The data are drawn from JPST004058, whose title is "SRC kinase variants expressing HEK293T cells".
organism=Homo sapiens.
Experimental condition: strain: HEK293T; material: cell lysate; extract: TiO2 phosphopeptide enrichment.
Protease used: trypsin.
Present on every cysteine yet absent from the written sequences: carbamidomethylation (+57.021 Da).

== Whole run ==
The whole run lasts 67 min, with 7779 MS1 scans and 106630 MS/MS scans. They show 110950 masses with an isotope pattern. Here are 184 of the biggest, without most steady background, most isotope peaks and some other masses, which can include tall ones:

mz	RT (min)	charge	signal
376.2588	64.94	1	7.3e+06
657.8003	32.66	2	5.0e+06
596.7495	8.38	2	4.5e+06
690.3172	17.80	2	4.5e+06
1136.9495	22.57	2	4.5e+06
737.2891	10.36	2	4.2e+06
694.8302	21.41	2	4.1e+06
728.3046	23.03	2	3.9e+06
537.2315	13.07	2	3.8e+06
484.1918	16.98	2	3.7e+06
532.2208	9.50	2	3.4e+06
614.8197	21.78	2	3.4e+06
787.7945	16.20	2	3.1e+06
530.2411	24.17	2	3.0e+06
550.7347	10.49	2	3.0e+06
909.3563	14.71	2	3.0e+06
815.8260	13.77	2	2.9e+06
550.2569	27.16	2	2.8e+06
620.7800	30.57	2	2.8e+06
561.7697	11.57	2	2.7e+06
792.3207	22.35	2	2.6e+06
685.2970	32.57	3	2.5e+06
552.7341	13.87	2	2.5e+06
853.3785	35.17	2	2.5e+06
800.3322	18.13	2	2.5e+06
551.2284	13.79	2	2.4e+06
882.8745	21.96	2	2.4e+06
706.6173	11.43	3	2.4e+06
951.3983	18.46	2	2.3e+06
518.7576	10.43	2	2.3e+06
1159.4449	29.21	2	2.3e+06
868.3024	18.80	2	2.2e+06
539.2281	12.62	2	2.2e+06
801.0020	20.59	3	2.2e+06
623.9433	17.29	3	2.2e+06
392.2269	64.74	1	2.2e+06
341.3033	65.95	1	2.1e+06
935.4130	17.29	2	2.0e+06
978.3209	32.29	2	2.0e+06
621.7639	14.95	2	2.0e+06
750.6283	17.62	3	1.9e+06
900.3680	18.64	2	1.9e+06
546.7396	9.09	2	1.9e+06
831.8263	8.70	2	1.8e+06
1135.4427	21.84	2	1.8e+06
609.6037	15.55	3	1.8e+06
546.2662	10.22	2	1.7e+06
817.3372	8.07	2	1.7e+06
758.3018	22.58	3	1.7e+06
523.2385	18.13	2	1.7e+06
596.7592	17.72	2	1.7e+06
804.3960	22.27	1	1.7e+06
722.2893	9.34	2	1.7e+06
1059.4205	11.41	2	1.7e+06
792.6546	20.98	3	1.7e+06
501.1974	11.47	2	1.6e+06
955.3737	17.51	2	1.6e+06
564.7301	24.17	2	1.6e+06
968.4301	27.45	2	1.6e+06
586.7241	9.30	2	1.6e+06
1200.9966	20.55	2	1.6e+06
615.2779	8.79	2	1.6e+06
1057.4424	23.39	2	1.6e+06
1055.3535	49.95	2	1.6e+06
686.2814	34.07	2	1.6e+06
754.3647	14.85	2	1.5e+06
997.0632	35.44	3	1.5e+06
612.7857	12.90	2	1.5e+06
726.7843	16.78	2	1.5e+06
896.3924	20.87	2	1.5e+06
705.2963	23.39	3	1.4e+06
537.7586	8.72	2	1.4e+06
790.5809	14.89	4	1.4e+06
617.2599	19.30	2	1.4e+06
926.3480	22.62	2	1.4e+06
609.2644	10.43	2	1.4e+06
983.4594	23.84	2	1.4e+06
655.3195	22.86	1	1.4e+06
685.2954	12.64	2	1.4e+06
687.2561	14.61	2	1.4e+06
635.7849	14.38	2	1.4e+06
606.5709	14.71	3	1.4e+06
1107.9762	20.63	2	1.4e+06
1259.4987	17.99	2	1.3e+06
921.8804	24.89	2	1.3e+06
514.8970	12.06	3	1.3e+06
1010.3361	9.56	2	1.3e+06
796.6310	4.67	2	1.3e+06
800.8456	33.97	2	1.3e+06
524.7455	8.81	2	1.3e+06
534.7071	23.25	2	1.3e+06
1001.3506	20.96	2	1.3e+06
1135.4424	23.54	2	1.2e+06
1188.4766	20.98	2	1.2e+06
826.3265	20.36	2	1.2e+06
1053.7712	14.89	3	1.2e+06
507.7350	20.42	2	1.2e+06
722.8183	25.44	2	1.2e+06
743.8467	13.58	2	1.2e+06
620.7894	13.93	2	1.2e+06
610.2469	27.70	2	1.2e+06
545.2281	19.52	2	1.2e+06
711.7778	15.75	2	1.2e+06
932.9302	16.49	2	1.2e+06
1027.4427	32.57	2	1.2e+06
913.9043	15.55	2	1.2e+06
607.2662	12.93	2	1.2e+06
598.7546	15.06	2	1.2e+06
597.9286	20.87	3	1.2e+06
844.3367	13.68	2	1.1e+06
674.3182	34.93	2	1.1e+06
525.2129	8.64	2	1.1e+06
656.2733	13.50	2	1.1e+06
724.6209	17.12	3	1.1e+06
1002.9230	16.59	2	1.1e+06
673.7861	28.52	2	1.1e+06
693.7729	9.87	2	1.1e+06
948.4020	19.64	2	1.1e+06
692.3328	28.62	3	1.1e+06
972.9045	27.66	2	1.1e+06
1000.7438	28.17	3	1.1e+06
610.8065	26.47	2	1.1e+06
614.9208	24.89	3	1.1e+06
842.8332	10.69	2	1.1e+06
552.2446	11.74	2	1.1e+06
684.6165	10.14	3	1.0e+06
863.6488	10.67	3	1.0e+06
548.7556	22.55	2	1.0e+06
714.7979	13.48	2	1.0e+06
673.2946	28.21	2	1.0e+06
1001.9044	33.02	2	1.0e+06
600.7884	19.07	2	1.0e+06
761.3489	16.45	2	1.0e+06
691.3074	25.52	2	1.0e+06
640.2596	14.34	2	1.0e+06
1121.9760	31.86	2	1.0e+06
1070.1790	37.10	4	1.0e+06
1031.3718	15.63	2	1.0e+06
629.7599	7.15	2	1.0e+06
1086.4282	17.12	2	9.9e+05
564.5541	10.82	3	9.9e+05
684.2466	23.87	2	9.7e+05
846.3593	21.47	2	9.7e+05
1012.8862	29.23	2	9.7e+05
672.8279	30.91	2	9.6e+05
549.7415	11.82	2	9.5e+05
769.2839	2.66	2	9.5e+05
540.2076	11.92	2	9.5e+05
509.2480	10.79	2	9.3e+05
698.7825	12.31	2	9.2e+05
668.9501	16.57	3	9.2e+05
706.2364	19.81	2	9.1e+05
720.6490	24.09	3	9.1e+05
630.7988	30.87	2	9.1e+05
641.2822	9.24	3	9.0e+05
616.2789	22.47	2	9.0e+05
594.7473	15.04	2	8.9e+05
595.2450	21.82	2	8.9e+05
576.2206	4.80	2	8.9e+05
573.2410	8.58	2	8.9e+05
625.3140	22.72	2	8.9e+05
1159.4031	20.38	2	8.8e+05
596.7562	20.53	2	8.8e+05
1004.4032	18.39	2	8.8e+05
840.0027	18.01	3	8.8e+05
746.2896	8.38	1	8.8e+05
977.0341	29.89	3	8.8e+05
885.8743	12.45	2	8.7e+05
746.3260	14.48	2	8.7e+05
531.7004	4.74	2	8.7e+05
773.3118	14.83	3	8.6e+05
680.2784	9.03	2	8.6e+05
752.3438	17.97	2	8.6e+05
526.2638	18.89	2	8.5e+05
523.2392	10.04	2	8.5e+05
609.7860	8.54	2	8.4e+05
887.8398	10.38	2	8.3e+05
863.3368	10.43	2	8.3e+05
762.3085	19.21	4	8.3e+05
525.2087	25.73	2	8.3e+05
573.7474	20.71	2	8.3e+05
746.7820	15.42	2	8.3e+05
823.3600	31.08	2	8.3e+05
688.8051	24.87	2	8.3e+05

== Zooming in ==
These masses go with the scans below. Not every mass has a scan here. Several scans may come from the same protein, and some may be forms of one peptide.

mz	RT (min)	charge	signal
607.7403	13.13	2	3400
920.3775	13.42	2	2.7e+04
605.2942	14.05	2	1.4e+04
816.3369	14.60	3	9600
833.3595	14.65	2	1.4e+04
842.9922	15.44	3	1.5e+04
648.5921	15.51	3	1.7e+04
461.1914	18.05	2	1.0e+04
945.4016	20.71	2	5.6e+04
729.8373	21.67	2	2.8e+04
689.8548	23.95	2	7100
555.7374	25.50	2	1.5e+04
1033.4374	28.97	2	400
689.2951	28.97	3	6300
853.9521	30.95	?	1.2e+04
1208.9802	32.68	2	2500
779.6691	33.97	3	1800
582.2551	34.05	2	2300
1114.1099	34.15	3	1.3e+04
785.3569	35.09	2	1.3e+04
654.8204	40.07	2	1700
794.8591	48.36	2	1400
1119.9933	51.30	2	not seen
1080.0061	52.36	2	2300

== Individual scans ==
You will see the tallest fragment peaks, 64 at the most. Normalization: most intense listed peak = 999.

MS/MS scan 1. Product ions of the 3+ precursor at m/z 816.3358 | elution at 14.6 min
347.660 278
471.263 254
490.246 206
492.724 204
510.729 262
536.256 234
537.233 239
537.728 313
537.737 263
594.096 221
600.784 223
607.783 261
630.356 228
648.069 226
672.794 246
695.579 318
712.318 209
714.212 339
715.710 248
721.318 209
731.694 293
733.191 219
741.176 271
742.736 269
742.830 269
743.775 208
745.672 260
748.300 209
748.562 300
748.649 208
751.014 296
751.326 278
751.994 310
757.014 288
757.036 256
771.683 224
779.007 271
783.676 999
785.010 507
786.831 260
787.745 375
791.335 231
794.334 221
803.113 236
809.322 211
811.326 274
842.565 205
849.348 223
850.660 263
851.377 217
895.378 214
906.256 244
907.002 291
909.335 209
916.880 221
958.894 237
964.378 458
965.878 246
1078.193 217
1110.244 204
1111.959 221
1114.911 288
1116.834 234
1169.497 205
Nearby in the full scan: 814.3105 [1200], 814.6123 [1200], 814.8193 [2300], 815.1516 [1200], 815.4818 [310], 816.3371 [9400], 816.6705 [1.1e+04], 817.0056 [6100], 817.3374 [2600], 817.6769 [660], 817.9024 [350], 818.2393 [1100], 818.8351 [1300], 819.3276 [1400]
Annotation:
- y6, 630.36
- y13²⁺, 748.30
- b6, 794.33
- b7 +T, 895.38
- b12²⁺, 743.78
- b15²⁺ +ESD, 909.34
- b16²⁺ +L, 965.88
- b16-H3PO4²⁺, 916.88
- precursor-H3PO4³⁺, 783.68
Proposed peptide: RQRGS[Phospho]ETGSET[Phospho]HESDLAPSDK [25%] or RQRGS[Phospho]ETGS[Phospho]ETHESDLAPSDK [20%] or RQRGSETGS[Phospho]ET[Phospho]HESDLAPSDK [10%] or RQRGSET[Phospho]GSET[Phospho]HESDLAPSDK [5%] or none of these [40%]
Too few site-determining ions to place the modification firmly.
From: Protein PRRC2A (PRRC2A, P48634), if the peptide is right

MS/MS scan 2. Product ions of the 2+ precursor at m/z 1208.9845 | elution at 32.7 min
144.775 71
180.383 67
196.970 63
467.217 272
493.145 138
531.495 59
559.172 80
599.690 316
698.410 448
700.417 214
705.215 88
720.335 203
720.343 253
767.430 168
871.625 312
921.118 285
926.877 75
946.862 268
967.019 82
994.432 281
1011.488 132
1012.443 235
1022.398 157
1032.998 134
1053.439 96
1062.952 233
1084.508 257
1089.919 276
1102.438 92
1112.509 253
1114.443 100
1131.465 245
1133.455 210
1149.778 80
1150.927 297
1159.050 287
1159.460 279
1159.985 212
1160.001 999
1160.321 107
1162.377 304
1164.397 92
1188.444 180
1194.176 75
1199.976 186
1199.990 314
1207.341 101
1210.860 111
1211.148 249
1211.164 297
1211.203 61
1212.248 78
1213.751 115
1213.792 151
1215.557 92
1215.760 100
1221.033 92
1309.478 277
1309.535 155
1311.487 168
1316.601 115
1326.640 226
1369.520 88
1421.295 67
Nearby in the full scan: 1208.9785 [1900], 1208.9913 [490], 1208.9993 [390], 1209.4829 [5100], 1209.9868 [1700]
Annotation:
- y6, 720.34
- y8 +YE, 1012.44
- b6, 698.41
- b8 +S[Phospho]E, 994.43
- b7-H3PO4, 767.43
- b9-H3PO4, 1011.49
- precursor-H3PO4²⁺, 1160.00
- precursor-H2O²⁺, 1199.98
Proposed peptide: KDIEVLS[Phospho]EDT[Phospho]DYEEDEVTK [75%] or KDIEVLS[Phospho]EDTDY[Phospho]EEDEVTK [10%]
Too few site-determining ions to place the modification firmly.
From: AT-rich interactive domain-containing protein 4B (ARID4B, Q4LE39)

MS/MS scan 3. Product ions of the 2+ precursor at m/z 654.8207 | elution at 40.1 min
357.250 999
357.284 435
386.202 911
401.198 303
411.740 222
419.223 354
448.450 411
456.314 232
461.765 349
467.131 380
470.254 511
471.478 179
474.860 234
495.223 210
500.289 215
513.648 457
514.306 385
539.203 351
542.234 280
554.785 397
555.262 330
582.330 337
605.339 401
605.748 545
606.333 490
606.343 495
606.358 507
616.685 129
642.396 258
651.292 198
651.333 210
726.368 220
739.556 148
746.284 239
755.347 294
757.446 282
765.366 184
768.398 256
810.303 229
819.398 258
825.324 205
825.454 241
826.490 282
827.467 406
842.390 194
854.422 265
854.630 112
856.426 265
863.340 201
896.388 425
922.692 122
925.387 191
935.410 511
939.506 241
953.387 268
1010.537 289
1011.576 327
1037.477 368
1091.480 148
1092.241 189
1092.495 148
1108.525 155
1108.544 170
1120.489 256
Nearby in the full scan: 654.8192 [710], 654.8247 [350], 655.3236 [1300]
Annotation:
- y3 +PIK, 357.25
- y4 +V, 456.31
- y5 +W, 642.40
- y9, 1037.48
- y10 +A, 1108.53
- b4, 386.20
- y8-H3PO4, 825.45
- y9-H3PO4, 939.51
- y9-H3PO4²⁺, 470.25
- y10-H3PO4, 1010.54
- y10-NH3, 1091.48
- b8-H3PO4, 755.35
- b9-H3PO4, 854.42
Proposed peptide: SLANS[Phospho]GGWVPIK [99%]
From: Centrosomal protein CCDC61 (CCDC61, Q9Y6R9)

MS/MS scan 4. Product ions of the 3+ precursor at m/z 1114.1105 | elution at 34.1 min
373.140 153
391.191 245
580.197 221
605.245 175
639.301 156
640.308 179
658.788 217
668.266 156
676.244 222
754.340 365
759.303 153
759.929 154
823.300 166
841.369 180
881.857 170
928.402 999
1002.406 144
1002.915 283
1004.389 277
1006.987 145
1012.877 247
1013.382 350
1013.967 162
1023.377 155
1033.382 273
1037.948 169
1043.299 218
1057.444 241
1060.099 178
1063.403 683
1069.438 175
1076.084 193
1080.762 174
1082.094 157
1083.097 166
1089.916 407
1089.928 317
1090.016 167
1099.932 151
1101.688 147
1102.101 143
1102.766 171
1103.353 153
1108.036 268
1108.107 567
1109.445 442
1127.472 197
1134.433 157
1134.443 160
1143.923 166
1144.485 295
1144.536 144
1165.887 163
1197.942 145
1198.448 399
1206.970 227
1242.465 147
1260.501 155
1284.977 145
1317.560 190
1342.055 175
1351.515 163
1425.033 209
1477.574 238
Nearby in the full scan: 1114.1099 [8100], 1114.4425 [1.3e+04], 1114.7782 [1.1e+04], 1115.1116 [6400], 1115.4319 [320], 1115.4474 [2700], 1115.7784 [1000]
Annotation:
- y3 +SER, 391.19
- y5 +FT, 639.30
- y6 +D, 754.34
- y7 +S, 841.37
- y8 +S, 928.40
- y9 +E, 1057.44
- y10 +S, 1144.49
- y12²⁺ +TA, 658.79
- y17²⁺, 1002.41
- y18²⁺ +A, 1037.95
- b5, 580.20
- b9, 1023.38
- b6-H2O, 676.24
- precursor-H2O³⁺, 1108.11
- y17²⁺ M+1, 1002.92
Proposed peptide: S[Phospho]PDLSNQNSDQANEEWETASESSDFTSER [75%] or SPDLS[Phospho]NQNSDQANEEWETASESSDFTSER [10%] or none of these [15%]
Too few site-determining ions to place the modification firmly.
From: Protein PRRC2A (PRRC2A, P48634)

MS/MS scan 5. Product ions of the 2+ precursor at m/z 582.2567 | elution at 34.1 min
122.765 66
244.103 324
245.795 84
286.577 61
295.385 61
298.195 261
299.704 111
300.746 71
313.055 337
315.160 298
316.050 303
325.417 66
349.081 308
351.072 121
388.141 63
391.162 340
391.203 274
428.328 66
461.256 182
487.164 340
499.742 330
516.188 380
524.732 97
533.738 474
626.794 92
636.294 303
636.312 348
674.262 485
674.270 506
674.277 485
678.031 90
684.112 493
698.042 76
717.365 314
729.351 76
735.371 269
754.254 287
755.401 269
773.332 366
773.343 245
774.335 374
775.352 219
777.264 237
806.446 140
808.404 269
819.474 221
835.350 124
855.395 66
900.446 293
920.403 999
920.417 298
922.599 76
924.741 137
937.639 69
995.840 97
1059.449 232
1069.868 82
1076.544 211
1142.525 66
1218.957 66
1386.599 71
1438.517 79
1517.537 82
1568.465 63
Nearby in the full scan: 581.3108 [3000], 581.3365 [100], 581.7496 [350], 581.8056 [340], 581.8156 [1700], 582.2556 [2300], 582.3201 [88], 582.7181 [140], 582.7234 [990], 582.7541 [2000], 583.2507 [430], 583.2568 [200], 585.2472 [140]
Annotation:
- y4, 674.26
- y5 +V, 773.33
- y6 +F, 920.40
- b2 +GW, 244.10
Proposed peptide: GWFVY[Phospho]QQR [90%]
From: Insulin-degrading enzyme (IDE, P14735)

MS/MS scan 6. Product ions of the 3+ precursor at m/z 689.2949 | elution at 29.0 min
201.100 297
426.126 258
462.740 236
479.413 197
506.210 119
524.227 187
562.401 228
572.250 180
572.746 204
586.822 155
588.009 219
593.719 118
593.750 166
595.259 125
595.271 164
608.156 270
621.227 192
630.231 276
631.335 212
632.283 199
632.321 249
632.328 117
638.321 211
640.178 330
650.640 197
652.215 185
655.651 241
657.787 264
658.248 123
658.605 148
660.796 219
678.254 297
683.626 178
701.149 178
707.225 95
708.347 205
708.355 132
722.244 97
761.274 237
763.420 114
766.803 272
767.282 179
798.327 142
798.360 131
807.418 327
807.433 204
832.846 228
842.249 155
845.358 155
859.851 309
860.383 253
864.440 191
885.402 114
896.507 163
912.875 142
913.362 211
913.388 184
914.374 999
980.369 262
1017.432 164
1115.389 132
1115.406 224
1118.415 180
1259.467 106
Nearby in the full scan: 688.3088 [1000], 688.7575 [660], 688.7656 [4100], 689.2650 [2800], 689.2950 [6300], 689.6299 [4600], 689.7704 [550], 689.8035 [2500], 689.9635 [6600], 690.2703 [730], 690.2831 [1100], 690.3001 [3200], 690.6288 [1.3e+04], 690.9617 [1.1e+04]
Annotation:
- y6, 631.34
- y7 +S[Phospho], 798.33
- y10 +DDS, 1115.41
- y12 +GS, 1259.47
- y12²⁺, 630.23
- b5, 524.23
- b7 +IA, 708.35
- b8 +V, 807.42
- b9 +G, 864.44
- b15²⁺, 766.80
- y10-H3PO4, 1017.43
- y12-H2O²⁺, 621.23
- b5-H2O, 506.21
- precursor-NH3³⁺, 683.63
Proposed peptide: AHSPMIAVGSDDSS[Phospho]PNAMAK [75%] or AHSPMIAVGSDDS[Phospho]SPNAMAK [15%]
Too few site-determining ions to place the modification firmly.
From: Nucleoporin SEH1 (SEH1L, Q96EE3)

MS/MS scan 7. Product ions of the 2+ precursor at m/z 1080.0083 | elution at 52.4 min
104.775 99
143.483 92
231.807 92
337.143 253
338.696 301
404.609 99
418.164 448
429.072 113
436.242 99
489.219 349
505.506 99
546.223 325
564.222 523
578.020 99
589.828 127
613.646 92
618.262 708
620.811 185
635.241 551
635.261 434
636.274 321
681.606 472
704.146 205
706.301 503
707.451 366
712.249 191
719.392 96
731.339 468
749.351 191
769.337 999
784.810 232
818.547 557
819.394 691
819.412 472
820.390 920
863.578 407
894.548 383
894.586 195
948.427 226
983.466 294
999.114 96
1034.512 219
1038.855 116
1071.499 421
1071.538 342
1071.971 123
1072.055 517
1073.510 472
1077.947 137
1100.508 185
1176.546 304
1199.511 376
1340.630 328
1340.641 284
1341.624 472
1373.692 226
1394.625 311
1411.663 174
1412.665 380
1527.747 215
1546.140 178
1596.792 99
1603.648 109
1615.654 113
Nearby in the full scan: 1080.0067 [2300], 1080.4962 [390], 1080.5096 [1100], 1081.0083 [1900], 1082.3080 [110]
Annotation:
- y6, 769.34
- y8 +TL, 983.47
- y11 +ELD, 1340.63
- y12 +A, 1411.66
- b5, 564.22
- b6 +A, 635.26
- b8 +IA, 819.39
- b9 +E, 948.43
- b11 +LD, 1176.55
- y12-NH3, 1394.63
- b5-H2O, 546.22
- precursor-NH3²⁺, 1071.50
- y11 M+1, 1341.62
Proposed peptide: TAFDEAIAELDTLNEESYK [90%]
From: 14-3-3 protein beta/alpha (YWHAB, P31946)

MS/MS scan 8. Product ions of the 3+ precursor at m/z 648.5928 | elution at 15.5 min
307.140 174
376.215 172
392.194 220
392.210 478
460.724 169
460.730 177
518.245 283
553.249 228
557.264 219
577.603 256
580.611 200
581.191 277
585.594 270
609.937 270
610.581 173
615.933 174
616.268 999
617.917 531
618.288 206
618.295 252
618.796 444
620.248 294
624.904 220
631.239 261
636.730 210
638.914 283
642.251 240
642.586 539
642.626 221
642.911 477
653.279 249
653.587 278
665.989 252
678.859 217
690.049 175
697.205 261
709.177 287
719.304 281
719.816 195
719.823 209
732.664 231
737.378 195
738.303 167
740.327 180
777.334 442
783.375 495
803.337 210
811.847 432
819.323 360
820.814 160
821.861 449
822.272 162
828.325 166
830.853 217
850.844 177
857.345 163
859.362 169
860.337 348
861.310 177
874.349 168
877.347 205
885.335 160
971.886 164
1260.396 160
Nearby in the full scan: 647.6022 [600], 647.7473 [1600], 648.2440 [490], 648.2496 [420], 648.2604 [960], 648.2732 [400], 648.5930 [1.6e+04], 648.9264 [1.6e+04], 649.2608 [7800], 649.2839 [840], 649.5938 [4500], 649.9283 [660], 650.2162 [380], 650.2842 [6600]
Annotation:
- y2 +CK, 307.14
- y6, 783.38
- y6²⁺, 392.19
- y7²⁺ +H, 460.72
- y8²⁺ +D, 518.25
- y10²⁺ +LS, 618.30
- b6, 709.18
- b7 +L, 822.27
- b10²⁺ +SDH, 581.19
- b14²⁺, 819.32
- y9-NH3²⁺, 553.25
- y14-NH3²⁺, 811.85
- precursor-H3PO4³⁺, 615.93
- precursor-H2O³⁺, 642.59
- precursor-NH3³⁺, 642.91
Proposed peptide: S[Phospho]HSDSDLSDHHEPICK [15%] or SHS[Phospho]DSDLSDHHEPICK [10%] or none of these [75%]
Too few site-determining ions to place the modification firmly.
From: Protein phosphatase Slingshot homolog 2 (SSH2, Q76I76), if the peptide is right

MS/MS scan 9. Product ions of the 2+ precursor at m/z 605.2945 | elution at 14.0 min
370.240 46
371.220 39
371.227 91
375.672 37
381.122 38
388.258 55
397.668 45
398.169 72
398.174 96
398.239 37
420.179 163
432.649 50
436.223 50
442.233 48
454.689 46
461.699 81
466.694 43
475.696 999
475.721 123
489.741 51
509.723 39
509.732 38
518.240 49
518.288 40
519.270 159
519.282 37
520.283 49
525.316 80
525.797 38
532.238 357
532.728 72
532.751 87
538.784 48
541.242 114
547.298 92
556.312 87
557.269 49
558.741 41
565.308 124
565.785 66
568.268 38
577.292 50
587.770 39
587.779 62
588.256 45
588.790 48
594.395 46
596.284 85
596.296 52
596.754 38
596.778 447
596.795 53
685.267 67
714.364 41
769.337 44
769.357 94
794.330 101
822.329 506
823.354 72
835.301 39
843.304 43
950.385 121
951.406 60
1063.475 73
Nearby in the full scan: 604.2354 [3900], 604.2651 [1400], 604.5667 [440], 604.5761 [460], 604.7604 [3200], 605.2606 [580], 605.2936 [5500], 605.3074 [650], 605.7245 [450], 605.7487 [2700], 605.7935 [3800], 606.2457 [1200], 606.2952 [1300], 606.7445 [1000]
Annotation:
- y3 +QLK, 388.26
- y4 +H, 525.32
- y7²⁺ +RIY[Phospho], 519.27
- b4, 442.23
- b5 +Y[Phospho], 685.27
- b6 +H, 822.33
- b7 +Q, 950.39
- b7²⁺, 475.70
- b8 +L, 1063.48
- b8²⁺, 532.24
- y3-NH3, 371.23
- y8-NH3²⁺, 568.27
- b7-H2O²⁺, 466.69
- a6, 794.33
- precursor-H3PO4²⁺, 556.31
- precursor-H2O²⁺, 596.28
- precursor-NH3²⁺, 596.78
Proposed peptide: GDRIY[Phospho]HQLK [99%]
From: Valine--tRNA ligase (VARS1, P26640)

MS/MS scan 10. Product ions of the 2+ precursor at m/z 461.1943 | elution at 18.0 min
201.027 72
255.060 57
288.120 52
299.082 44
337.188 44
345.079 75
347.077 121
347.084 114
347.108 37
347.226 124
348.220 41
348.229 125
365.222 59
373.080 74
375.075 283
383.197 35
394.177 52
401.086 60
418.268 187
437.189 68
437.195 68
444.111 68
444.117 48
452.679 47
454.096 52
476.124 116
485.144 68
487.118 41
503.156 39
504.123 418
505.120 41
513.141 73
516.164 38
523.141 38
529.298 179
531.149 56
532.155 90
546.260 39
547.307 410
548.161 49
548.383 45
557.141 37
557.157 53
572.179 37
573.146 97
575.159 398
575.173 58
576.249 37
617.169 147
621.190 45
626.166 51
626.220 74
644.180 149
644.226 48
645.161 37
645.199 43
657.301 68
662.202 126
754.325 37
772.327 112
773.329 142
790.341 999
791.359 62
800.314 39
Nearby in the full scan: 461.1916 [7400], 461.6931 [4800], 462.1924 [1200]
Annotation:
- y3 +SIK, 347.23
- y4 +A, 418.27
- y5 +E, 547.31
- y6 +Y[Phospho], 790.34
- b2 +MY[Phospho], 375.08
- b3 +E, 504.12
- b4 +A, 575.16
- b5 +S, 662.20
- y5-H2O, 529.30
- y6-H2O, 772.33
- b4-H2O, 557.14
- b5-H2O, 644.18
- a2, 347.08
- a3, 476.12
- precursor-NH3²⁺, 452.68
- internal EAS, 288.12
- internal Y[Phospho]E, 373.08
- internal Y[Phospho]EA, 444.12
- internal Y[Phospho]EAS, 531.15
Proposed peptide: MY[Phospho]EASIK [99%]
From: AT-rich interactive domain-containing protein 4B (ARID4B, Q4LE39)

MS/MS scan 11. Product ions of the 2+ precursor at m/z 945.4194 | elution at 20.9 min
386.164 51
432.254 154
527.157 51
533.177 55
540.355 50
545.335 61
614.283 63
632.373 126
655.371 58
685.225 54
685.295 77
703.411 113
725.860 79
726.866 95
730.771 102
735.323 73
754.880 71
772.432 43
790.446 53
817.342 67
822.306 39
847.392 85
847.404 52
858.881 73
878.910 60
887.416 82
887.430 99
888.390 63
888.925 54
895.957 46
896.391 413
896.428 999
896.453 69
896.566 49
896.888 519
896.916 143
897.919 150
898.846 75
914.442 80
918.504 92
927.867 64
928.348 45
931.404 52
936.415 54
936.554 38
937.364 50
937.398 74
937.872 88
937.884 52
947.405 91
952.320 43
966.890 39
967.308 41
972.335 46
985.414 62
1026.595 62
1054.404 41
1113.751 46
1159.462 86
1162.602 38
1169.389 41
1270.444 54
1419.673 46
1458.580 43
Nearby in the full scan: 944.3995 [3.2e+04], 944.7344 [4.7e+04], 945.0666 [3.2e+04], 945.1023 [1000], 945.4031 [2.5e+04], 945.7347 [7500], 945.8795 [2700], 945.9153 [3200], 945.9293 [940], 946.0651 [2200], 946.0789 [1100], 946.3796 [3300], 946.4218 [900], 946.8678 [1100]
Annotation:
- y4, 432.25
- y5 +I, 545.34
- y7 +SA, 703.41
- y8 +S, 790.45
- y9 +Q, 918.50
- b9, 972.34
- b14, 1458.58
- y8-H2O, 772.43
- y14-NH3²⁺, 735.32
- b4-H2O, 386.16
- precursor-H3PO4²⁺, 896.43
- precursor-H2O²⁺, 936.42
Proposed peptide: SSQTSGT[Phospho]NEQSSAIVSAR [25%] or SSQTS[Phospho]GTNEQSSAIVSAR [20%] or S[Phospho]SQTSGTNEQSSAIVSAR [20%] or SSQT[Phospho]SGTNEQSSAIVSAR [15%] or none of these [20%]
Too few site-determining ions to place the modification firmly.
From: General vesicular transport factor p115 (USO1, O60763), if the peptide is right

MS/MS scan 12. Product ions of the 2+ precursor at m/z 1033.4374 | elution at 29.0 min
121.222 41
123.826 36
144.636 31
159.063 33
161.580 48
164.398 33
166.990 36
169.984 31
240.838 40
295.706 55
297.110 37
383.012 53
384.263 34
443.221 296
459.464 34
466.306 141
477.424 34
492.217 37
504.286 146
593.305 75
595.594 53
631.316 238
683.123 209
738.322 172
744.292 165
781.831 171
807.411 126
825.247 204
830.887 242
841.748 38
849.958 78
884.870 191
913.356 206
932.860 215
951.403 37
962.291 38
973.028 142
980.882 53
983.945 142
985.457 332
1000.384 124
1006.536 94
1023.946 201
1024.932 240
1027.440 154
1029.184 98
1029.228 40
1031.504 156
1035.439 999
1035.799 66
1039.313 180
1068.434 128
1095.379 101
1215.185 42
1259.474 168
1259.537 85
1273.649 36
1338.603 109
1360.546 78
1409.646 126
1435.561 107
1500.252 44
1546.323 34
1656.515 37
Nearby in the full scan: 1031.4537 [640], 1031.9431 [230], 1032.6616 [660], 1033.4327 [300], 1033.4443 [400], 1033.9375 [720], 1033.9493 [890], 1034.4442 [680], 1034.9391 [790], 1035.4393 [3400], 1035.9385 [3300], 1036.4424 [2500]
Annotation:
- y6, 631.32
- y9 +DSS[Phospho], 1000.38
- y12 +GSD, 1259.47
- b8, 807.41
- b14, 1435.56
- precursor-NH3²⁺, 1024.93
Proposed peptide: AHSPMIAVGSDDSS[Phospho]PNAMAK [50%] or AHSPMIAVGSDDS[Phospho]SPNAMAK [5%] or none of these [45%]
Too few site-determining ions to place the modification firmly.
From: Nucleoporin SEH1 (SEH1L, Q96EE3), if the peptide is right

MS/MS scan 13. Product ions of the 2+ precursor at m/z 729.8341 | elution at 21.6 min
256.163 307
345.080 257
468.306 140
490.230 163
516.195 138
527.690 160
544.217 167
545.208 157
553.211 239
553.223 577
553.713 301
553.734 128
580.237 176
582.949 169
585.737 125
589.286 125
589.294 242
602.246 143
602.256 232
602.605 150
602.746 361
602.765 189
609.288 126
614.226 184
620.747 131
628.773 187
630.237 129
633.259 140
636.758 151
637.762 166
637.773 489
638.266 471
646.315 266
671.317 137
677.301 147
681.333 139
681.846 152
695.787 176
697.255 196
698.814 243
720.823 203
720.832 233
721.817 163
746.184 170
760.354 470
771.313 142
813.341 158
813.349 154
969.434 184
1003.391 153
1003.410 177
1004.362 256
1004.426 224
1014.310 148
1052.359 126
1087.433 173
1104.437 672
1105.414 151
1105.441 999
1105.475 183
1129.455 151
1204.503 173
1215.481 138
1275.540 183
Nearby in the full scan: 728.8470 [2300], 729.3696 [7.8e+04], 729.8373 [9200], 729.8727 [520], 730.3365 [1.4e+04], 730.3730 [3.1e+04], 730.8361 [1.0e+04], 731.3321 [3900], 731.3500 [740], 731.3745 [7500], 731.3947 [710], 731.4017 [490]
Annotation:
- y4, 490.23
- y5 +V, 589.29
- y6 +G, 646.32
- y7 +N, 760.35
- y8 +Y[Phospho], 1003.39
- y9 +T, 1104.44
- y10²⁺ +V, 602.26
- y11²⁺ +A, 637.77
- b3 +LAA, 256.16
- b7, 813.35
- b9 +GV, 969.43
- y9-NH3²⁺, 544.22
- y11-H2O²⁺, 628.77
- precursor-H2O²⁺, 720.83
Proposed peptide: LAAVTY[Phospho]NGVDNNK [98%]
From: Septin-7 (SEPTIN7, Q16181)

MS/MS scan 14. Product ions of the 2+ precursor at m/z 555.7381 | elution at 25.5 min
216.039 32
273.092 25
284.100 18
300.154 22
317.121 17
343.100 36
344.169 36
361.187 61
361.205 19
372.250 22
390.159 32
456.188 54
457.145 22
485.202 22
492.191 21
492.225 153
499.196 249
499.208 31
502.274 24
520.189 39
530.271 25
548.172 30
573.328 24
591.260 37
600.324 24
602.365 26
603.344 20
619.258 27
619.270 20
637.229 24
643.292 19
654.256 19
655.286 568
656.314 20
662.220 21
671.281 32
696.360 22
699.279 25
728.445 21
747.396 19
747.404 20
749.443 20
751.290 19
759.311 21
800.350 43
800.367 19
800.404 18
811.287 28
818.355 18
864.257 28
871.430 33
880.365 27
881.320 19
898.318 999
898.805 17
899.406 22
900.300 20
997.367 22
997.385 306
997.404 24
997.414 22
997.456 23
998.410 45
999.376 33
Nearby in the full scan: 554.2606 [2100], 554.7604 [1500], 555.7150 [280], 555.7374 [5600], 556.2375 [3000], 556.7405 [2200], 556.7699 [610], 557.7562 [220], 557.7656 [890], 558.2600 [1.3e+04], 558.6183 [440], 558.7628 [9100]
Annotation:
- y3 +EGR, 361.19
- y4 +M, 492.23
- y5 +Y, 655.29
- y6 +Y[Phospho], 898.32
- y7 +V, 997.39
- y7²⁺, 499.20
- b3 +IVY[Phospho], 456.19
- b4 +Y, 619.26
- a4, 591.26
Proposed peptide: IVY[Phospho]YMEGR [99%]
From: snRNA-activating protein complex subunit 4 (SNAPC4, Q5SXM2)

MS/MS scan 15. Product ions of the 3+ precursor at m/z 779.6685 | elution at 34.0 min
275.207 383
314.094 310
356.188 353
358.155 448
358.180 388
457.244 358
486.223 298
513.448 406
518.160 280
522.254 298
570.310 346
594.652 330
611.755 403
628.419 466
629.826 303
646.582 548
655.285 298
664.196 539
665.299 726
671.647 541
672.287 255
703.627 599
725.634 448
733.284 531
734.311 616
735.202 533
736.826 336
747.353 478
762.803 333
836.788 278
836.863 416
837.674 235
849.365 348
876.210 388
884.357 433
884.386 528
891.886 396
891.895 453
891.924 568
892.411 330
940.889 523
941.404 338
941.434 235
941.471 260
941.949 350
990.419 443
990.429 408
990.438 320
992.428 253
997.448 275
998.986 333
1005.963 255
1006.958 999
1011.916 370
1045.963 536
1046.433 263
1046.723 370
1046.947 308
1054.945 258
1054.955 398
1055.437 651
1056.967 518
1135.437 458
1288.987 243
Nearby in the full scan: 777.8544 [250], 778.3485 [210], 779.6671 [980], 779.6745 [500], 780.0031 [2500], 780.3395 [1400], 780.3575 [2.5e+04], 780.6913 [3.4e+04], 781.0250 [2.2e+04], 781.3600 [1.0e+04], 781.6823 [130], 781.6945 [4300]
Annotation:
- y2 +KK, 275.21
- y14²⁺, 884.36
- y15²⁺ +L, 940.89
- y16²⁺ +V, 990.42
- y17²⁺ +E, 1054.95
- y17³⁺, 703.63
- b3 +DIE, 358.16
- b5 +VL, 570.31
- y15-H3PO4²⁺, 891.90
- y16-H3PO4²⁺, 941.43
- y17-H3PO4²⁺, 1005.96
- y17-NH3²⁺, 1046.43
- b18-H3PO4²⁺, 1046.95
Proposed peptide: DIEVLSEDTDYEEDEVT[Phospho]KK [55%] or DIEVLSEDT[Phospho]DYEEDEVTKK [15%] or DIEVLS[Phospho]EDTDYEEDEVTKK [10%] or DIEVLSEDTDY[Phospho]EEDEVTKK [10%]
Too few site-determining ions to place the modification firmly.
From: AT-rich interactive domain-containing protein 4B (ARID4B, Q4LE39)

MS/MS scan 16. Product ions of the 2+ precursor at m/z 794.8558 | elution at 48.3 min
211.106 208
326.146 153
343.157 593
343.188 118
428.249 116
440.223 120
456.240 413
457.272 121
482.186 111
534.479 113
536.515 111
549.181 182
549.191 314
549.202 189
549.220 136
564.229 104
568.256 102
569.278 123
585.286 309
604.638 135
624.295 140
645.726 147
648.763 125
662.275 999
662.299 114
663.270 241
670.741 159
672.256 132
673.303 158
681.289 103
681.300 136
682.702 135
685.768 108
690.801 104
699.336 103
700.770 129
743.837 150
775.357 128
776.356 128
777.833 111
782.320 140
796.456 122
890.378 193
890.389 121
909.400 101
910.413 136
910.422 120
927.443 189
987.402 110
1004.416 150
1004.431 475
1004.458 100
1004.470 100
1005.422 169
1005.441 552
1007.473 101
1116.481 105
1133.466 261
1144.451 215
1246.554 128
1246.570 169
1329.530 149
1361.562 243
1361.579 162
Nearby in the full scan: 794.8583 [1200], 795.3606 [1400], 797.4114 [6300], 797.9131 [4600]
Annotation:
- y3 +Y[Phospho]MR, 549.19
- y4 +L, 662.28
- y5 +I, 775.36
- y6 +D, 890.39
- y7 +N, 1004.43
- y8 +E, 1133.47
- y9 +L, 1246.55
- y10 +D, 1361.58
- y10²⁺, 681.29
- b3 +NLD, 343.16
- b4 +L, 456.24
- b5 +E, 585.29
- b6 +N, 699.34
- b8 +DI, 927.44
- y7-NH3, 987.40
- b2-NH3, 211.11
- b5-NH3, 568.26
- b8-NH3, 910.41
- a4, 428.25
- y5 M+1, 776.36
Proposed peptide: NLDLENDILY[Phospho]MR [99%]
From: Centrosomal protein of 290 kDa (CEP290, O15078)

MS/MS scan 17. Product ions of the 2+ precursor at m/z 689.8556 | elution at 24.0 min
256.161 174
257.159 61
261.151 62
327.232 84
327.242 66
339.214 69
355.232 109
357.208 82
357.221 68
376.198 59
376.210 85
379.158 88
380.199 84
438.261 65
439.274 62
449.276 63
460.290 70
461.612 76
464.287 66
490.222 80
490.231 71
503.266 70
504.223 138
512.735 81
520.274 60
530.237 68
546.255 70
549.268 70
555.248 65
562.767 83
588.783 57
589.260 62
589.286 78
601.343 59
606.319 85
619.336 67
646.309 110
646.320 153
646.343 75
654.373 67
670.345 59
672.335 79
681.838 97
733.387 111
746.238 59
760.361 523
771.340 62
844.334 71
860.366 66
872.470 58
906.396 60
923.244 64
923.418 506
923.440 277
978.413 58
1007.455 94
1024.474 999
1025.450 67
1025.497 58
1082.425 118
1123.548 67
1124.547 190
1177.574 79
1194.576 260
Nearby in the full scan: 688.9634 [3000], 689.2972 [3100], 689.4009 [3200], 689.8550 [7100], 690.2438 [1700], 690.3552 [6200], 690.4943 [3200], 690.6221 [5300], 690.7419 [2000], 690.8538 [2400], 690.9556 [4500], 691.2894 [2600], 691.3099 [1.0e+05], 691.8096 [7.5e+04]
Against scan 13, this peptide measures about 79.96 Da lighter. Recurring here: scan 13's b3, y4, y5, y6 and y7. Shifted by that mass: that scan's b7 to 733.39, y8 to 923.42, y9 to 1024.47.
Annotation:
- y2 +NK, 261.15
- y4 +DN, 490.22
- y5 +V, 589.29
- y6 +G, 646.32
- y7 +N, 760.36
- y8 +Y, 923.42
- y9 +T, 1024.47
- y9²⁺, 512.74
- y10 +V, 1123.55
- y11 +A, 1194.58
- b3 +LAA, 256.16
- b4 +V, 355.23
- b6 +TY, 619.34
- b7 +N, 733.39
- y8-NH3, 906.40
- y9-NH3, 1007.46
- y9-NH3²⁺, 504.22
- y11-H2O²⁺, 588.78
- b6-H2O, 601.34
- internal TYN, 379.16
Proposed peptide: LAAVTYNGVDNNK [99%]
From: Septin-7 (SEPTIN7, Q16181)

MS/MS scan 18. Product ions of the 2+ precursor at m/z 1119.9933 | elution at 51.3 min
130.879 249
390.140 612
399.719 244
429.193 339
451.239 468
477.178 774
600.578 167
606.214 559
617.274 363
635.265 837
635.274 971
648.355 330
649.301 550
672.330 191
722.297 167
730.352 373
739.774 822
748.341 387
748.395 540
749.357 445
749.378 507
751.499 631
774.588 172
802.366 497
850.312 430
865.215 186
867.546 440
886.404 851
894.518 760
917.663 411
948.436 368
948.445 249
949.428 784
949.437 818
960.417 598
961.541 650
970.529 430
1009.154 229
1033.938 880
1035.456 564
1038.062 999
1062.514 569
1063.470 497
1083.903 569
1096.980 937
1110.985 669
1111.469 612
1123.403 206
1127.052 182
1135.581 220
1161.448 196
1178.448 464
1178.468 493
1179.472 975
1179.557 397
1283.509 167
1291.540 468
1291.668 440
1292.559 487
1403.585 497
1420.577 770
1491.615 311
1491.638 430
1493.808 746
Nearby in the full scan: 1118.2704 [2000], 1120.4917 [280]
Compared with scan 7, this peptide measures about 79.97 Da heavier. Shared peaks include that scan's b6 and b9. Moved by the same mass: that scan's y11 to 1420.58, y12 to 1491.62.
Annotation:
- y2 +Y[Phospho]K, 390.14
- y3 +S, 477.18
- y4 +E, 606.21
- y9, 1178.47
- y10 +L, 1291.54
- y11 +E, 1420.58
- y12 +A, 1491.62
- y16²⁺, 960.42
- y17²⁺ +F, 1033.94
- b6, 635.27
- b7 +I, 748.34
- b9 +AE, 948.44
- y9-NH3, 1161.45
- y11-NH3, 1403.59
- b7-H2O, 730.35
- precursor-H2O²⁺, 1110.99
- precursor-NH3²⁺, 1111.47
- internal DEAI, 429.19
Proposed peptide: TAFDEAIAELDTLNEESY[Phospho]K [99%]
From: 14-3-3 protein beta/alpha (YWHAB, P31946)

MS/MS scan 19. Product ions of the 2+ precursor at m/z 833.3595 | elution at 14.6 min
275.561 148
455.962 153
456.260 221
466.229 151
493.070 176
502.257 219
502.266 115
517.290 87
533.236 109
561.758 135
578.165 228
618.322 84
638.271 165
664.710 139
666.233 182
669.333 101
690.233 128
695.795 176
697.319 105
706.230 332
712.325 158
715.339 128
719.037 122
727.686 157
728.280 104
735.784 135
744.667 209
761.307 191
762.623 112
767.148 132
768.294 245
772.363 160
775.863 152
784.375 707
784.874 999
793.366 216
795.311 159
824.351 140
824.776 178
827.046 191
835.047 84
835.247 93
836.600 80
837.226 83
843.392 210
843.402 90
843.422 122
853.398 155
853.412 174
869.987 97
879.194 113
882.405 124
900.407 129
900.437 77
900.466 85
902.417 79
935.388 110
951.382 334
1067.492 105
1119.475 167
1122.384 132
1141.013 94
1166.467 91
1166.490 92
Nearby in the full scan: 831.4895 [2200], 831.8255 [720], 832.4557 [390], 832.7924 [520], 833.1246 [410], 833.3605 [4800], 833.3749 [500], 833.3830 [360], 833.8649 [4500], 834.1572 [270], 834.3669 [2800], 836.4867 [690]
Annotation:
- y4, 502.26
- y9, 951.38
- b4, 456.26
- b7 +SGD, 715.34
- b8 +G, 772.36
- b9 +A, 843.39
- b10 +G, 900.41
- b14²⁺, 695.80
- y9-H3PO4, 853.40
- b7-H2O, 697.32
- b10-H2O, 882.41
- precursor-H3PO4²⁺, 784.38
- precursor-H2O²⁺, 824.35
- precursor-H3PO4²⁺ M+1, 784.87
Proposed peptide: RLADSGDGAGPS[Phospho]PEEK [90%]
From: G-patch domain and KOW motifs-containing protein (GPKOW, Q92917)

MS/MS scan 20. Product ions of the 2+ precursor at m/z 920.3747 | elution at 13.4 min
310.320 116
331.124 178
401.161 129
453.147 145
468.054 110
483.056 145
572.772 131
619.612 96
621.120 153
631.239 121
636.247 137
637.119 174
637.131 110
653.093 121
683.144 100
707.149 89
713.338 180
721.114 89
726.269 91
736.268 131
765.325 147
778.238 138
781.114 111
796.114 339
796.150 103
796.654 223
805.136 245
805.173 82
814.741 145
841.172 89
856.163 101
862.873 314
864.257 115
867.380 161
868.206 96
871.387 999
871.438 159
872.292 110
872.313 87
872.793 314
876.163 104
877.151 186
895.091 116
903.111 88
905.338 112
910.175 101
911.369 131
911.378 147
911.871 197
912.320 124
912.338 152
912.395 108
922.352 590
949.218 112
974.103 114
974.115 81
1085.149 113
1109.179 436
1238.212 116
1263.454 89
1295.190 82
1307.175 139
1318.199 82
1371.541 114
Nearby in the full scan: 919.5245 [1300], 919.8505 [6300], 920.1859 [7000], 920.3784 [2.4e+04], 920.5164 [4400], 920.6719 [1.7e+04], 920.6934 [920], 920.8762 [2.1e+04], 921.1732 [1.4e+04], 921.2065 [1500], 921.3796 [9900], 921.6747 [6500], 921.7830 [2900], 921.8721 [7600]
Annotation:
- y7, 713.34
- y16²⁺, 862.87
- b3 +DSQ, 331.12
- precursor-H3PO4²⁺, 871.39
- precursor-H2O²⁺, 911.37
- precursor-NH3²⁺, 911.87
Proposed peptide: DSQS[Phospho]ASGEERPPEADGK [35%] or DSQSAS[Phospho]GEERPPEADGK [25%] or none of these [40%]
Too few site-determining ions to place the modification firmly.
From: Protein PRRC2A (PRRC2A, P48634), if the peptide is right

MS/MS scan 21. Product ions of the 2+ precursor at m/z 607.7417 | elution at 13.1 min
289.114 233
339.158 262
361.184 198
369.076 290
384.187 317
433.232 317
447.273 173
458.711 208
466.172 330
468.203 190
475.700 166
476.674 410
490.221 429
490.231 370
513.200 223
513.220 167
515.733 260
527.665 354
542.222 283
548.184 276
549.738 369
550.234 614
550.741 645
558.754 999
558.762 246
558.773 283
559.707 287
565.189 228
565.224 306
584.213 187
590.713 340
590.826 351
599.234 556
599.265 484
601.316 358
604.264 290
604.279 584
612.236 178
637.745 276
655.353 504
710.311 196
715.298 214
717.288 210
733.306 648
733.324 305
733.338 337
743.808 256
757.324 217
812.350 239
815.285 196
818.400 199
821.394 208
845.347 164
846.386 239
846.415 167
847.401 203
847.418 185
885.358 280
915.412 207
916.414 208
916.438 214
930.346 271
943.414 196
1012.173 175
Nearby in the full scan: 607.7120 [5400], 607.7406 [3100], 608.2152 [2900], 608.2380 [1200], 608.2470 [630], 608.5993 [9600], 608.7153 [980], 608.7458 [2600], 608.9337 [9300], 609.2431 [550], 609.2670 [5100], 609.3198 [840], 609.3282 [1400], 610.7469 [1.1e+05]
Annotation:
- y3 +EGR, 361.18
- y4 +E, 490.22
- y5 +N, 604.26
- y6 +E, 733.31
- y7 +L, 846.39
- b3 +SNS[Phospho], 369.08
- y6-H2O, 715.30
- y8-H3PO4, 915.41
- b4-H3PO4, 384.19
- b5-H3PO4, 513.22
- b8-H3PO4, 885.36
- y8-H3PO4 M+1, 916.41
Proposed peptide: SNS[Phospho]LENEEGR [50%] or S[Phospho]NSLENEEGR [50%]
Too few site-determining ions to place the modification firmly.
From: Trafficking protein particle complex subunit 8 (TRAPPC8, Q9Y2L5)

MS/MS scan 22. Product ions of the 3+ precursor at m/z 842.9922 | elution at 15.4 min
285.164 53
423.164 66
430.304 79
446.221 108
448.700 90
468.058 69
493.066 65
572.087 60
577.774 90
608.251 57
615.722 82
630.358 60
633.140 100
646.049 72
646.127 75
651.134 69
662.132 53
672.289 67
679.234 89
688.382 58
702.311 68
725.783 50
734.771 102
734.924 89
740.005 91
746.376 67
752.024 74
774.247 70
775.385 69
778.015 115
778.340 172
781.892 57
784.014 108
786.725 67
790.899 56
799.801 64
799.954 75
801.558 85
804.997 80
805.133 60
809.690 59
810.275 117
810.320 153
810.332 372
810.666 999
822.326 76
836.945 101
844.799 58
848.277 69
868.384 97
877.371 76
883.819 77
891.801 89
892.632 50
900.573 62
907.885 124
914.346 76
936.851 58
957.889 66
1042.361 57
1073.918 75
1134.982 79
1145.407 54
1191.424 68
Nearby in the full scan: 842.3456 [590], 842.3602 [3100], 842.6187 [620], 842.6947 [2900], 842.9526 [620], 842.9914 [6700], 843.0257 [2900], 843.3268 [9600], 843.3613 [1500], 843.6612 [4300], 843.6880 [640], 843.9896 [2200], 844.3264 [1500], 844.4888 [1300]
Annotation:
- y4, 446.22
- b2 +RQ, 285.16
- b13²⁺, 848.28
- b14²⁺ +S, 891.80
- b7-H3PO4, 877.37
- b10-H3PO4²⁺, 615.72
- b12-H3PO4²⁺, 734.77
- precursor-H3PO4³⁺, 810.33
- precursor-H3PO4³⁺ M+1, 810.67
Proposed peptide: RQRGS[Phospho]ET[Phospho]GS[Phospho]ETHESDLAPSDK [40%] or RQRGS[Phospho]ETGS[Phospho]ET[Phospho]HESDLAPSDK [10%] or RQRGS[Phospho]ET[Phospho]GSET[Phospho]HESDLAPSDK [5%] or none of these [45%]
Too few site-determining ions to place the modification firmly.
From: Protein PRRC2A (PRRC2A, P48634), if the peptide is right

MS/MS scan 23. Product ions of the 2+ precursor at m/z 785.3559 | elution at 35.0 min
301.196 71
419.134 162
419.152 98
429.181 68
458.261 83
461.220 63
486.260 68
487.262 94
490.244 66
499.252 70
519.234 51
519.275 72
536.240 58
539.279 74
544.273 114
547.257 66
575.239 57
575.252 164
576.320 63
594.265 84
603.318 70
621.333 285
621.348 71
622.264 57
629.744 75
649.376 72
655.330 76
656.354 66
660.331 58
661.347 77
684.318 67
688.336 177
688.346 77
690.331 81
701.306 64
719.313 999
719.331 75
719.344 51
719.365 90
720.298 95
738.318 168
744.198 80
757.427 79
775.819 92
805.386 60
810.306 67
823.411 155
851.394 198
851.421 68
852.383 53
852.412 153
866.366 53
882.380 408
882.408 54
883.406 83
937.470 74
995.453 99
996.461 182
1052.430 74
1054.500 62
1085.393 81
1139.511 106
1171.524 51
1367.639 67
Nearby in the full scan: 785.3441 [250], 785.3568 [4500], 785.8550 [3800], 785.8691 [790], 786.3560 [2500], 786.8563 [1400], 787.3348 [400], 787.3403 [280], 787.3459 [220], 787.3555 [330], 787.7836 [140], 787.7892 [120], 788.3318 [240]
Annotation:
- y6, 622.26
- y7 +P, 719.31
- y8 +Y, 882.38
- y9 +I, 995.45
- y11 +SG, 1139.51
- y13 +LD, 1367.64
- y13²⁺, 684.32
- b6, 575.25
- b7 +I, 688.34
- b8 +Y, 851.39
- y7-H3PO4, 621.33
- y7-H2O, 701.31
- a6, 547.26
- internal PPGS[Phospho], 419.13
Proposed peptide: AMLDSGIYPPGS[Phospho]PGK [99%]
From: SNARE-associated protein Snapin (SNAPIN, O95295)

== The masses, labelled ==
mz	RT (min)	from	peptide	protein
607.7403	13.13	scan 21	SNS[Phospho]LENEEGR (site uncertain)	TRAPPC8
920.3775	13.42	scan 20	DSQS[Phospho]ASGEERPPEADGK (only a guess)	PRRC2A, if the peptide is right
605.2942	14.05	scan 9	GDRIY[Phospho]HQLK	VARS1
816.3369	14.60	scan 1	RQRGS[Phospho]ETGSET[Phospho]HESDLAPSDK (only a guess)	PRRC2A, if the peptide is right
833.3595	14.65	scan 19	RLADSGDGAGPS[Phospho]PEEK	GPKOW
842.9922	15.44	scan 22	RQRGS[Phospho]ET[Phospho]GS[Phospho]ETHESDLAPSDK (only a guess)	PRRC2A, if the peptide is right
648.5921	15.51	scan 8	S[Phospho]HSDSDLSDHHEPICK (only a guess)	SSH2, if the peptide is right
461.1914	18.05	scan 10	MY[Phospho]EASIK	ARID4B
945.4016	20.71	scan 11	SSQTSGT[Phospho]NEQSSAIVSAR (only a guess)	USO1, if the peptide is right
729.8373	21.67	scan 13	LAAVTY[Phospho]NGVDNNK	SEPTIN7
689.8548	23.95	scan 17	LAAVTYNGVDNNK	SEPTIN7
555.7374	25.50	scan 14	IVY[Phospho]YMEGR	SNAPC4
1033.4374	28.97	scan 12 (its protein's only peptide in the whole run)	AHSPMIAVGSDDSS[Phospho]PNAMAK (only a guess)	SEH1L, if the peptide is right (rests on one peptide)
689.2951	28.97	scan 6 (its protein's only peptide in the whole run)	AHSPMIAVGSDDSS[Phospho]PNAMAK (site uncertain)	SEH1L (rests on one peptide)
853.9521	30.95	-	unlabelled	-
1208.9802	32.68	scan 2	KDIEVLS[Phospho]EDT[Phospho]DYEEDEVTK (site uncertain)	ARID4B
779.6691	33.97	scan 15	DIEVLSEDTDYEEDEVT[Phospho]KK (site uncertain)	ARID4B
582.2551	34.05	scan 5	GWFVY[Phospho]QQR	IDE
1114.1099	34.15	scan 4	S[Phospho]PDLSNQNSDQANEEWETASESSDFTSER (site uncertain)	PRRC2A
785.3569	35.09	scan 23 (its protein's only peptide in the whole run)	AMLDSGIYPPGS[Phospho]PGK	SNAPIN (rests on one peptide)
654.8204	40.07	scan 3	SLANS[Phospho]GGWVPIK	CCDC61
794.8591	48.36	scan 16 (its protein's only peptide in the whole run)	NLDLENDILY[Phospho]MR	CEP290 (rests on one peptide)
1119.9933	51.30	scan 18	TAFDEAIAELDTLNEESY[Phospho]K	YWHAB
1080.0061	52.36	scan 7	TAFDEAIAELDTLNEESYK	YWHAB

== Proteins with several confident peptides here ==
- Scans 2, 10 and 15: 3 peptides of AT-rich interactive domain-containing protein 4B (ARID4B, Q4LE39). These scans cover residues 587-593 and 784-803 of its 1312 residues.